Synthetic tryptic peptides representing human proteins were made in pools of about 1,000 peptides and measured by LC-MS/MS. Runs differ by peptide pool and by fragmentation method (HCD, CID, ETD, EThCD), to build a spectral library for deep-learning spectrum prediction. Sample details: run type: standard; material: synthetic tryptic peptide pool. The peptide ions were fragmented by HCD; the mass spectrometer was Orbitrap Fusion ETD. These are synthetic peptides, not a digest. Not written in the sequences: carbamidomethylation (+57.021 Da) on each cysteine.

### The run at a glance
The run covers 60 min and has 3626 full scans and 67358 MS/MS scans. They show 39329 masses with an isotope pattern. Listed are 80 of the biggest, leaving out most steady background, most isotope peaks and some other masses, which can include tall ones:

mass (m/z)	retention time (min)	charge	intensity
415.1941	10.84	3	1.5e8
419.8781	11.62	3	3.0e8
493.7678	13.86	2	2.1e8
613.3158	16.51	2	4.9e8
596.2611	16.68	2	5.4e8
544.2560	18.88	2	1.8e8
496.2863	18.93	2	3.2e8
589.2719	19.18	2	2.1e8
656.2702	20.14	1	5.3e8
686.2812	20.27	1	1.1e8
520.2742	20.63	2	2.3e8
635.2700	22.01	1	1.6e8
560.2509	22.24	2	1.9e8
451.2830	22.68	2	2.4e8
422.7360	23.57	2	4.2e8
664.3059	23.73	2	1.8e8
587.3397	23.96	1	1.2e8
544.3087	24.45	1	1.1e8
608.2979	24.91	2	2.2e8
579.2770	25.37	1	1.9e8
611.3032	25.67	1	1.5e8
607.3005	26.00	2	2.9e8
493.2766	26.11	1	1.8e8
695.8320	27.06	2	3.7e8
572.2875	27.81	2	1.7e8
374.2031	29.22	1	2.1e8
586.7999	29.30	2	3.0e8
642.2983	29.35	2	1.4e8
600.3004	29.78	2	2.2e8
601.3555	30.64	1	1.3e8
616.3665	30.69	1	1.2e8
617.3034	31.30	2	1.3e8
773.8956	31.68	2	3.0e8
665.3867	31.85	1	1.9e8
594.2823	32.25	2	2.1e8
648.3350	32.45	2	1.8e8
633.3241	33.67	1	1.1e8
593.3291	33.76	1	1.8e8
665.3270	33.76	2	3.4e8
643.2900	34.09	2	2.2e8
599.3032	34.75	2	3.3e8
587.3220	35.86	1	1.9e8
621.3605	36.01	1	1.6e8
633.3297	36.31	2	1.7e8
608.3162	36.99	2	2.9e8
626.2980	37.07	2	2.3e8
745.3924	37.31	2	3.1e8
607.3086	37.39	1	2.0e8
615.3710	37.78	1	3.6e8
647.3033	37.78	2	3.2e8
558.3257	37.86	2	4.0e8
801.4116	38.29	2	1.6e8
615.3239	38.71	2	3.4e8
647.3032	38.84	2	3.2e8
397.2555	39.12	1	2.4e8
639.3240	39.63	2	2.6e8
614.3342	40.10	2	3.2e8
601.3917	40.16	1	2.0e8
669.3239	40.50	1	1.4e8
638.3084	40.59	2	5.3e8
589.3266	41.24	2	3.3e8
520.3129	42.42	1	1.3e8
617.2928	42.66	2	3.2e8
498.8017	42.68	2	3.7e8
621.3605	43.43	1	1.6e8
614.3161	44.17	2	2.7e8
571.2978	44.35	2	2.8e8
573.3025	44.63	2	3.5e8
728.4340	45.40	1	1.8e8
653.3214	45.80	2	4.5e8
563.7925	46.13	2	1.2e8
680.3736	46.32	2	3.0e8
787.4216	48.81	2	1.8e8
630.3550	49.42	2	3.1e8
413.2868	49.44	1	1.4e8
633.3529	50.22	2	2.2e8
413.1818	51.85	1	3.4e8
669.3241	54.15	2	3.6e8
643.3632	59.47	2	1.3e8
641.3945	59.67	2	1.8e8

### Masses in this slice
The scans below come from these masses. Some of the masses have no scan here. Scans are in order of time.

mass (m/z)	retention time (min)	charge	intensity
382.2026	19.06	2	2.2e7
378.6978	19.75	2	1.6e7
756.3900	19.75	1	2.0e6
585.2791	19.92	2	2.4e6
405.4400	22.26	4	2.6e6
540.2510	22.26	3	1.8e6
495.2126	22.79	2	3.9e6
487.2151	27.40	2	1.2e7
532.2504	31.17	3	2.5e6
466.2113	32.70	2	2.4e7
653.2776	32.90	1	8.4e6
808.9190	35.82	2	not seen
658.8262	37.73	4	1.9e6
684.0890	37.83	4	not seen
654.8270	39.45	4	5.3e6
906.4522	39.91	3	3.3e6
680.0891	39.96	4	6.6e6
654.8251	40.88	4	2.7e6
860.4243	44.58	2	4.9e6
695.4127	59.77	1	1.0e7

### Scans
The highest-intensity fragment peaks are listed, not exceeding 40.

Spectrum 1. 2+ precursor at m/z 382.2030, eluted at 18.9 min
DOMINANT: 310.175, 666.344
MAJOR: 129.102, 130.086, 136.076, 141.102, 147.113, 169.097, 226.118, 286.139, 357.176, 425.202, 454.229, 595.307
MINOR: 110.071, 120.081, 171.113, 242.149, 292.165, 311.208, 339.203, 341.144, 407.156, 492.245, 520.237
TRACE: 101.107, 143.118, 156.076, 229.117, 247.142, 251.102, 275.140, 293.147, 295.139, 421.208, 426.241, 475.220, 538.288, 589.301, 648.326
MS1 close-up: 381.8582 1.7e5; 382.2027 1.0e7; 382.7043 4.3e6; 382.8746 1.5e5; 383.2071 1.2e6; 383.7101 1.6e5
Leading candidate: PAGIDYK (high, 99%)
Ions assigned: 101.107 is immonium K; 129.102 is y1-H2O; 130.086 is y1-NH3; 136.076 is immonium Y; 141.102 is a2; 143.118 is int. GI-CO; 147.113 is y1; 169.097 is b2; 171.113 is int. GI; 226.118 is b3; 229.117 is int. ID; 242.149 is int. AGI; 286.139 is int. GID; 292.165 is y2-H2O; 293.147 is y2-NH3; 310.175 is y2; 311.208 is a4; 339.203 is b4; 357.176 is int. AGID; 425.202 is y3; 454.229 is b5; 538.288 is y4; 595.307 is y5; 666.344 is y6

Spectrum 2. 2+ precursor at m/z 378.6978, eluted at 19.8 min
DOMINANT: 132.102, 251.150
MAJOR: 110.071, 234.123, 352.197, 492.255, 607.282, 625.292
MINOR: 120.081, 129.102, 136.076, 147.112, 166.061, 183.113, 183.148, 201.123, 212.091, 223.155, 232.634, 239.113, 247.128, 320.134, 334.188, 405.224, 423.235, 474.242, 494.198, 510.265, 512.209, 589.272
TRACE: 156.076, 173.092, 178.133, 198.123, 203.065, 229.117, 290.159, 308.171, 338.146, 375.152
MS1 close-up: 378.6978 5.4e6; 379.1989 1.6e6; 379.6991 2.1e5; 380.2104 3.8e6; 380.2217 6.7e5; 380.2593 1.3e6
Leading candidate: LHTASDL (high, 99%)
Ions assigned: 110.071 is immonium H; 132.102 is y1; 173.092 is int. TA; 203.065 is int. SD; 223.155 is a2; 229.117 is y2-H2O; 239.113 is int. HT; 247.128 is y2; 251.150 is b2; 334.188 is b3-H2O; 352.197 is b3; 375.152 is int. TASD; 405.224 is b4-H2O; 423.235 is b4; 492.255 is b5-H2O; 510.265 is b5; 607.282 is b6-H2O; 625.292 is b6

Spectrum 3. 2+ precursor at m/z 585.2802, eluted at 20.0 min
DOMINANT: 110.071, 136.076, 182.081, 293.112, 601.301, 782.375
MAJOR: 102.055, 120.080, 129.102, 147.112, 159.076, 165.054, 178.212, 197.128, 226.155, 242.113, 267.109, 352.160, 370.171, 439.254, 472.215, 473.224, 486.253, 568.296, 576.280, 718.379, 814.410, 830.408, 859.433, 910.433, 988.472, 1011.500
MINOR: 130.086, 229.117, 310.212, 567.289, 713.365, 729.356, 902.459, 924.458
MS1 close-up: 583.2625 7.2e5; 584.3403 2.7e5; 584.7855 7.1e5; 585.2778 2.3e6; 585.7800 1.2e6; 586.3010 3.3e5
Leading candidate: GTTGAPKM[Oxidation]VEY (high, 99%)
Ions assigned: 102.055 is immonium E; 136.076 is immonium Y; 159.076 is b2; 182.081 is y1; 226.155 is int. PK; 229.117 is int. VE; 242.113 is b3-H2O; 293.112 is y2-H2O; 370.171 is b5-H2O; 601.301 is int. PKM[Oxidation]VE; 718.379 is y6-CH4SO; 782.375 is y6; 859.433 is b9; 910.433 is y8; 988.472 is b10

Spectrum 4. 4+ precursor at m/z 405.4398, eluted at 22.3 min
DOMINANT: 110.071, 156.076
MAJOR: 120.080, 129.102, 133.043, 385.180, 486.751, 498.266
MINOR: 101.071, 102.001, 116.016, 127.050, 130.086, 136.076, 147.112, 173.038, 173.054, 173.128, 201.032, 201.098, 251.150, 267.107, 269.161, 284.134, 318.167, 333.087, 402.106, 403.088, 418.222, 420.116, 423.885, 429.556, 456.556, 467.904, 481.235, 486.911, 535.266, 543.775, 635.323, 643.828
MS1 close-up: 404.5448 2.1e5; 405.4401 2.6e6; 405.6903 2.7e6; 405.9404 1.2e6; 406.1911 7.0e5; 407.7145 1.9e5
Leading candidate: CGDSLNHSLHLTQH (high, 99%)
Ions assigned: 101.071 is immonium Q; 110.071 is immonium H; 133.043 is a1; 156.076 is y1; 173.054 is int. GD; 251.150 is int. LH; 267.107 is y2-NH3; 284.134 is y2; 318.167 is y5 2+; 333.087 is b3; 385.180 is y3; 402.106 is b4-H2O; 418.222 is y7 2+; 420.116 is b4; 429.556 is y11 3+; 467.904 is y12 3+; 481.235 is y4-NH3; 486.751 is y8 2+; 486.911 is y13 3+; 498.266 is y4; 535.266 is y9-NH3 2+; 543.775 is y9 2+; 635.323 is y5; 643.828 is y11 2+

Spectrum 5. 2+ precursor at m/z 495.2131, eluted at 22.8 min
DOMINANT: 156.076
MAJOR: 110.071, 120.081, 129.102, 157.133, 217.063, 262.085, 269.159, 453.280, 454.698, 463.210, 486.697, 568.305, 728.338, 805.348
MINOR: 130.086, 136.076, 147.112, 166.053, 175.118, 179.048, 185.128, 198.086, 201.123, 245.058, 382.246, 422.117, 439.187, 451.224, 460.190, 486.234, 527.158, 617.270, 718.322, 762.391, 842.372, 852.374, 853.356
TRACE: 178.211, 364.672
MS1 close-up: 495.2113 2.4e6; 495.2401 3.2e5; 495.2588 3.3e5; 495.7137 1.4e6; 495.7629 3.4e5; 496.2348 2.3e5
Leading candidate: M[Oxidation]NCDALLH (high, 99%)
Ions assigned: 110.071 is immonium H; 156.076 is y1; 157.133 is int. AL-CO; 185.128 is int. AL; 198.086 is b2-CH4SO; 245.058 is b2-NH3; 262.085 is b2; 269.159 is y2; 364.672 is y6 2+; 382.246 is y3; 422.117 is b3; 453.280 is y4; 460.190 is int. CDAL; 463.210 is prec-CH4SO 2+; 486.697 is prec-NH3 2+; 568.305 is y5; 728.338 is y6; 842.372 is y7

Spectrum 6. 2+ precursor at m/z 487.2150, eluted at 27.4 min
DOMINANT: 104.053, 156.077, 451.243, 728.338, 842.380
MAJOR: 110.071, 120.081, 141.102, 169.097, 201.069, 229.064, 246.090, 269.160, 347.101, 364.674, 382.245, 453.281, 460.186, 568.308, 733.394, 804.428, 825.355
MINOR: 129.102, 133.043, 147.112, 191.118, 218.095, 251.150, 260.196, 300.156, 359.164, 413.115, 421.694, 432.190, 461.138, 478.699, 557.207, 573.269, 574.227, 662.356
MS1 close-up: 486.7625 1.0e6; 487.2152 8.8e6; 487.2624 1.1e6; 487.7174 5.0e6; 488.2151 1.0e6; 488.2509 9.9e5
Compared with scan 5, this peptide measures about 16.00 Da lighter. Recurring here: scan 5's y1, y2, y3, y4, y5, y6, y6 2+ and y7. Shifted by that mass: scan 5's b2 to 246.090.
Leading candidate: MNCDALLH (high, 99%)
Ions assigned: 104.053 is immonium M; 110.071 is immonium H; 133.043 is immonium C(cam); 156.077 is y1; 218.095 is a2; 229.064 is b2-NH3; 246.090 is b2; 251.150 is y2-H2O; 269.160 is y2; 300.156 is int. DAL; 347.101 is int. CDA; 364.674 is y6 2+; 382.245 is y3; 421.694 is y7 2+; 453.281 is y4; 460.186 is int. CDAL; 461.138 is int. NCDA; 478.699 is prec-NH3 2+; 568.308 is y5; 728.338 is y6; 825.355 is y7-NH3; 842.380 is y7

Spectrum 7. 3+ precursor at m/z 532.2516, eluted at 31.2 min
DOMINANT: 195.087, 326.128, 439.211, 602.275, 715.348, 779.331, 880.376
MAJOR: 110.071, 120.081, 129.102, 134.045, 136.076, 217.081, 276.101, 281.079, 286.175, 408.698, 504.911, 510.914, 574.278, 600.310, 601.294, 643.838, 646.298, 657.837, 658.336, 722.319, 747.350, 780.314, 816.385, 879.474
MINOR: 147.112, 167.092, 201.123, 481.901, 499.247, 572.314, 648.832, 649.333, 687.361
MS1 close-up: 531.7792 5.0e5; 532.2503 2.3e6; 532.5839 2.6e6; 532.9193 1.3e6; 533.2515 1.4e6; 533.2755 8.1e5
Leading candidate: GHMLYLTGDRGIM[Oxidation]D (high, 99%)
Ions assigned: 110.071 is immonium H; 134.045 is y1; 136.076 is immonium Y; 167.092 is a2; 195.087 is b2; 217.081 is y2-CH4SO; 281.079 is y2; 326.128 is b3; 408.698 is b7 2+; 439.211 is b4; 510.914 is prec-CH4SO 3+; 574.278 is a5; 601.294 is b11 2+; 602.275 is b5; 648.832 is b12-H2O 2+; 649.333 is b12-NH3 2+; 657.837 is b12 2+; 658.336 is b12 2+ 13C; 687.361 is a6; 715.348 is b6; 722.319 is y6; 779.331 is y7; 816.385 is y8-CH4SO; 880.376 is y8

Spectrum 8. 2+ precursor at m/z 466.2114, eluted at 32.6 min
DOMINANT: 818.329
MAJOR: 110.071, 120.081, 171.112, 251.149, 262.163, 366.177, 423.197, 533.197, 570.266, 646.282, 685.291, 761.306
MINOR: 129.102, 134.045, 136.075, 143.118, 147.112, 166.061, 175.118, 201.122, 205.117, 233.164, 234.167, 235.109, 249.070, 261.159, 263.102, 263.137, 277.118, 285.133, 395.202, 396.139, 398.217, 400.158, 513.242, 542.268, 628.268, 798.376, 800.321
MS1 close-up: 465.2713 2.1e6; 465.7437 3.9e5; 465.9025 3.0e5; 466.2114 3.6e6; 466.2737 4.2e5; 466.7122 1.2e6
Leading candidate: LGDIHFDD (high, 99%)
Ions assigned: 110.071 is immonium H; 120.081 is immonium F; 134.045 is y1; 143.118 is a2; 171.112 is b2; 235.109 is int. FD-CO; 249.070 is y2; 251.149 is int. IH; 263.102 is int. FD; 285.133 is int. HF; 366.177 is int. DIH; 396.139 is y3; 398.217 is int. IHF; 400.158 is int. HFD; 423.197 is int. GDIH; 513.242 is int. DIHF; 533.197 is y4; 628.268 is y5-H2O; 646.282 is y5; 761.306 is y6; 798.376 is b7; 800.321 is y7-H2O; 818.329 is y7

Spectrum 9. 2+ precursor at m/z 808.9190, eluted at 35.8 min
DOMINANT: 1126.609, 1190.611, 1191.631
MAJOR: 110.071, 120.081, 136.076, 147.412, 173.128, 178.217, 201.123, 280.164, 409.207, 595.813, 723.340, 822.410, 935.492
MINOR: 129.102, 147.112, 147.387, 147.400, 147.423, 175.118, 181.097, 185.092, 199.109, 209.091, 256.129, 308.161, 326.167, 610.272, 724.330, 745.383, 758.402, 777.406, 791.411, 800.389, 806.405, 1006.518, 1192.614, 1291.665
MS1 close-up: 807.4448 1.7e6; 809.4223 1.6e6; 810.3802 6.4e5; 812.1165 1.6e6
Leading candidate: EPVTPSALVLM[Oxidation]SRSN (high, 99%)
Ions assigned: 199.109 is a2; 209.091 is b2-H2O; 256.129 is int. PSA; 308.161 is b3-H2O; 326.167 is b3; 409.207 is b4-H2O; 595.813 is y11 2+; 610.272 is y5; 723.340 is y6; 758.402 is y7-CH4SO; 777.406 is b8-H2O; 800.389 is prec-NH3 2+; 822.410 is y7; 935.492 is y8; 1006.518 is y9; 1126.609 is y11-CH4SO; 1190.611 is y11; 1191.631 is y11 13C; 1291.665 is y12

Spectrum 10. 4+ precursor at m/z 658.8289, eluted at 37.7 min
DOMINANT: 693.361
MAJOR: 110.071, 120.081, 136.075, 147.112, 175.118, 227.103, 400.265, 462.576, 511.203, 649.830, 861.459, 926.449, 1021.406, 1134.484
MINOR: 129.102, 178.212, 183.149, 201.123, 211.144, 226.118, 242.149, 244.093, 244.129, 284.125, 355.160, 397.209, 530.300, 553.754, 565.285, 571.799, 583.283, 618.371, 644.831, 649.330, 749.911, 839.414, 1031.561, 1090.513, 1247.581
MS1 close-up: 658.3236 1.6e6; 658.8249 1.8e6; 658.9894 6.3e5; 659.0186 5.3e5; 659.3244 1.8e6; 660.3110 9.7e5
Leading candidate: AM[Oxidation]SSHFTQDLLPEQGIQDAFPKR (fairly high, 90%)
Ions assigned: 110.071 is immonium H; 120.081 is immonium F; 175.118 is y1; 183.149 is int. LP-CO; 211.144 is int. LP; 227.103 is int. PE; 242.149 is int. IQ; 244.093 is int. QD; 355.160 is int. PEQ; 400.265 is y3; 462.576 is y12 3+; 511.203 is b9 2+; 530.300 is y4-NH3; 571.799 is y10-NH3 2+; 618.371 is y5; 644.831 is y11 2+; 693.361 is y12 2+; 749.911 is y13 2+; 861.459 is y7; 1021.406 is b9; 1031.561 is y9; 1134.484 is b10; 1247.581 is b11

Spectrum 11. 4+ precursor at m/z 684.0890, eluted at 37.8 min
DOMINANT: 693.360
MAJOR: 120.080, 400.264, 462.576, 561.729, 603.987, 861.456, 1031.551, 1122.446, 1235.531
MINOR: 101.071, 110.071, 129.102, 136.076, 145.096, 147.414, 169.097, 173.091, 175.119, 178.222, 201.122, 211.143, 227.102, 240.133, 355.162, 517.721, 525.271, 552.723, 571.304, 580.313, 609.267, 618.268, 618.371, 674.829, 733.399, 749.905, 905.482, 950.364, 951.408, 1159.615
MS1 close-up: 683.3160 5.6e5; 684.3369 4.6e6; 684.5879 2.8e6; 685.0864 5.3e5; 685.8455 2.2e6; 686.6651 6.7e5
Compared with scan 10, this peptide measures about 101.04 Da heavier. The peaks in common include that scan's y1, y3, y5, y7, y9, y12 2+, y12 3+ and y13 2+. Shifted by that mass, divided by the ion's charge: that scan's b9 to 1122.446 (b10 here), b9 2+ to 561.729 (b10 2+ here), b10 to 1235.531 (b11 here).
Leading candidate: TAM[Oxidation]SSHFTQDLLPEQGIQDAFPKR (fairly high, 90%)
Ions assigned: 101.071 is immonium Q; 110.071 is immonium H; 120.080 is immonium F; 145.096 is a2; 173.091 is b2; 175.119 is y1; 211.143 is int. LP; 227.102 is int. PE; 355.162 is int. PEQ; 400.264 is y3; 462.576 is y12 3+; 525.271 is int. PEQGI; 552.723 is b10-H2O 2+; 561.729 is b10 2+; 571.304 is y10-H2O 2+; 580.313 is y10 2+; 609.267 is b11-H2O 2+; 618.268 is b11 2+; 618.371 is y5; 693.360 is y12 2+; 733.399 is y6; 749.905 is y13 2+; 861.456 is y7; 1031.551 is y9; 1122.446 is b10; 1159.615 is y10; 1235.531 is b11

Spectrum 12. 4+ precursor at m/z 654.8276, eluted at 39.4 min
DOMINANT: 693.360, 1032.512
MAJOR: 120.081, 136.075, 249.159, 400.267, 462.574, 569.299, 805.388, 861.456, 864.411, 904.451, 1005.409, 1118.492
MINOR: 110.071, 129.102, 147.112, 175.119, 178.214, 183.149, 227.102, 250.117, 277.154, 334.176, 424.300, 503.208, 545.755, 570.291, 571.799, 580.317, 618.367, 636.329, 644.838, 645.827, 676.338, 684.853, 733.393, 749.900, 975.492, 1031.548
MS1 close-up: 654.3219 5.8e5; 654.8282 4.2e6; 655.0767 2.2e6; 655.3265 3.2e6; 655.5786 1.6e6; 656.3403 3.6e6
Relative to scan 10, the neutral mass is about 16.01 Da lighter. Shared peaks include that scan's y3, y5, y7, y9, y11 2+, y12 2+, y12 3+ and y13 2+. Moved by the same mass, divided by the ion's charge: scan 10's b9 to 1005.409, b9 2+ to 503.208, b10 to 1118.492.
Leading candidate: AMSSHFTQDLLPEQGIQDAFPKR (high, 99%)
Ions assigned: 110.071 is immonium H; 120.081 is immonium F; 175.119 is y1; 227.102 is int. PE; 400.267 is y3; 462.574 is y12 3+; 503.208 is b9 2+; 571.799 is y10-NH3 2+; 580.317 is y10 2+; 618.367 is y5; 636.329 is y11-NH3 2+; 644.838 is y11 2+; 684.853 is y12-NH3 2+; 693.360 is y12 2+; 733.393 is y6; 749.900 is y13 2+; 805.388 is y21 3+; 861.456 is y7; 1005.409 is b9; 1031.548 is y9; 1118.492 is b10

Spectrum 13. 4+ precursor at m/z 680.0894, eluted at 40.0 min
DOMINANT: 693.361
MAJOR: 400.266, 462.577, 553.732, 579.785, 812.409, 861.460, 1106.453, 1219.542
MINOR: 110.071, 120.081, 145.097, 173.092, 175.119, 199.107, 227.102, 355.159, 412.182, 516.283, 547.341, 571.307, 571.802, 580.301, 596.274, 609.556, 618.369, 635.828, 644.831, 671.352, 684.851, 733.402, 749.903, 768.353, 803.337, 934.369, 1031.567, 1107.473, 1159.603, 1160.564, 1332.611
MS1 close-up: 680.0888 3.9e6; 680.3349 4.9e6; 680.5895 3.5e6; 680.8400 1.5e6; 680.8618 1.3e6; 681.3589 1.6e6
Compared with scan 11, this peptide measures about 16.00 Da lighter. The peaks in common include scan 11's y5, y6, y7, y9, y10, y12 2+, y12 3+ and y13 2+. Shifted by that mass, divided by the ion's charge: scan 11's b10 to 1106.453, b10 2+ to 553.732, b11 to 1219.542.
Leading candidate: TAMSSHFTQDLLPEQGIQDAFPKR (high, 99%)
Ions assigned: 110.071 is immonium H; 120.081 is immonium F; 145.097 is a2; 173.092 is b2; 175.119 is y1; 199.107 is int. PE-CO; 227.102 is int. PE; 355.159 is int. PEQ; 400.266 is y3; 412.182 is int. PEQG; 462.577 is y12 3+; 516.283 is y9 2+; 547.341 is y4; 553.732 is b10 2+; 571.307 is y10-H2O 2+; 571.802 is y10-NH3 2+; 618.369 is y5; 635.828 is y11-H2O 2+; 644.831 is y11 2+; 684.851 is y12-NH3 2+; 693.361 is y12 2+; 733.402 is y6; 749.903 is y13 2+; 861.460 is y7; 1031.567 is y9; 1106.453 is b10; 1107.473 is b10 13C; 1159.603 is y10; 1219.542 is b11; 1332.611 is b12

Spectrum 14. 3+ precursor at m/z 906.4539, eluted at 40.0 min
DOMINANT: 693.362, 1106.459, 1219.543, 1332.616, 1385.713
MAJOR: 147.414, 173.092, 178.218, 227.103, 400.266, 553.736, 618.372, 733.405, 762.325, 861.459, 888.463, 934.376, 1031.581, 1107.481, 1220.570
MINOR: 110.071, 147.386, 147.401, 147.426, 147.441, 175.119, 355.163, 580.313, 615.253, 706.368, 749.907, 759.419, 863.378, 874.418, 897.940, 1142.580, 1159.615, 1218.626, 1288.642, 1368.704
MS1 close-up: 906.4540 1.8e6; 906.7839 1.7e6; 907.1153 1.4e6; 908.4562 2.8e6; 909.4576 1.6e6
The same neutral mass as scan 13, at another charge and at about the same time. Shared peaks include scan 13's y3, y5, y6, y7, y9, y10, y12 2+ and y13 2+.
Leading candidate: TAMSSHFTQDLLPEQGIQDAFPKR (high, 99%)
Ions assigned: 110.071 is immonium H; 173.092 is b2; 175.119 is y1; 227.103 is int. PE; 355.163 is int. PEQ; 400.266 is y3; 553.736 is b10 2+; 580.313 is y10 2+; 615.253 is b6; 618.372 is y5; 693.362 is y12 2+; 733.405 is y6; 749.907 is y13 2+; 762.325 is b7; 861.459 is y7; 863.378 is b8; 1031.581 is y9; 1106.459 is b10; 1107.481 is b10 13C; 1142.580 is y10-NH3; 1159.615 is y10; 1219.543 is b11; 1288.642 is y11; 1332.616 is b12; 1368.704 is y12-NH3; 1385.713 is y12

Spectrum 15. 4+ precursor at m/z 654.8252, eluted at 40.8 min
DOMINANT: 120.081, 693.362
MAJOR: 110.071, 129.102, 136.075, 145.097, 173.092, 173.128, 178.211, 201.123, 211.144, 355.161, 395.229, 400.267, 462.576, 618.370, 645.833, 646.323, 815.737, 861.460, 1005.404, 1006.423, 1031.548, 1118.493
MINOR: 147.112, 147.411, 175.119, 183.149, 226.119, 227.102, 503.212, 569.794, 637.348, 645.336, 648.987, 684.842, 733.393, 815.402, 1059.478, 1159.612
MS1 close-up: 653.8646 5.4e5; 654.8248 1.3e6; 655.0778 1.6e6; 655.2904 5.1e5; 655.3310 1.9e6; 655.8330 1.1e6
Same precursor as scan 12. The peaks in common include scan 12's y1, y3, y5, y6, y7, y9, y12 2+ and y12 3+.
Leading candidate: AMSSHFTQDLLPEQGIQDAFPKR (fairly high, 90%)
Ions assigned: 110.071 is immonium H; 120.081 is immonium F; 175.119 is y1; 183.149 is int. LP-CO; 211.144 is int. LP; 227.102 is int. PE; 355.161 is int. PEQ; 400.267 is y3; 462.576 is y12 3+; 503.212 is b9 2+; 618.370 is y5; 684.842 is y12-NH3 2+; 693.362 is y12 2+; 733.393 is y6; 861.460 is y7; 1005.404 is b9; 1006.423 is b9 13C; 1031.548 is y9; 1118.493 is b10; 1159.612 is y10

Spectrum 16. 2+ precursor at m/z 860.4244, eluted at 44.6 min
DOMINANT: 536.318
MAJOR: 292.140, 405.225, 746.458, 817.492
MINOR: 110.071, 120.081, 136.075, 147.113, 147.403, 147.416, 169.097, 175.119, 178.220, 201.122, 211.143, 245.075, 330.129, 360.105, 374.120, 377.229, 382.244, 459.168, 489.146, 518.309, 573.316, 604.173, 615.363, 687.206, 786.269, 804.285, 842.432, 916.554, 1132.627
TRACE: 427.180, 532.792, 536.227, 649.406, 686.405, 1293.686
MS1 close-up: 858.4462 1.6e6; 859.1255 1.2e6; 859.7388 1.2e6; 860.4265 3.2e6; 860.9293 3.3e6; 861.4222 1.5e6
Leading candidate: VDDEEDTVAPLPGHLL (high, 99%)
Ions assigned: 110.071 is immonium H; 169.097 is int. AP; 201.122 is int. TV; 211.143 is int. PL; 245.075 is int. DE; 292.140 is int. PGH; 330.129 is b3; 360.105 is int. DDE; 374.120 is int. DEE; 382.244 is y3; 405.225 is int. LPGH; 459.168 is b4; 489.146 is int. DDEE; 536.318 is y5; 615.363 is int. PLPGHL; 649.406 is y6; 746.458 is y7; 786.269 is b7-H2O; 804.285 is b7; 817.492 is y8; 916.554 is y9; 1132.627 is y11

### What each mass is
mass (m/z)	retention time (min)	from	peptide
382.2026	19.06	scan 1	PAGIDYK
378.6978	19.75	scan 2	LHTASDL
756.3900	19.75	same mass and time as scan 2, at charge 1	LHTASDL
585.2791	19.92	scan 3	GTTGAPKM[Oxidation]VEY
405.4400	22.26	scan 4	CGDSLNHSLHLTQH
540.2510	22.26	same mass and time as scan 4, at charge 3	CGDSLNHSLHLTQH
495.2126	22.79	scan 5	M[Oxidation]NCDALLH
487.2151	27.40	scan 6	MNCDALLH
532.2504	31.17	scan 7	GHMLYLTGDRGIM[Oxidation]D
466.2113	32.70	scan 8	LGDIHFDD
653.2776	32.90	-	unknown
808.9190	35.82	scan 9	EPVTPSALVLM[Oxidation]SRSN
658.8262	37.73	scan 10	AM[Oxidation]SSHFTQDLLPEQGIQDAFPKR
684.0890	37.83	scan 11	TAM[Oxidation]SSHFTQDLLPEQGIQDAFPKR
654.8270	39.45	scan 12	AMSSHFTQDLLPEQGIQDAFPKR
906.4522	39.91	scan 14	TAMSSHFTQDLLPEQGIQDAFPKR
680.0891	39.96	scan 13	TAMSSHFTQDLLPEQGIQDAFPKR
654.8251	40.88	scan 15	AMSSHFTQDLLPEQGIQDAFPKR
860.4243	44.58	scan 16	VDDEEDTVAPLPGHLL
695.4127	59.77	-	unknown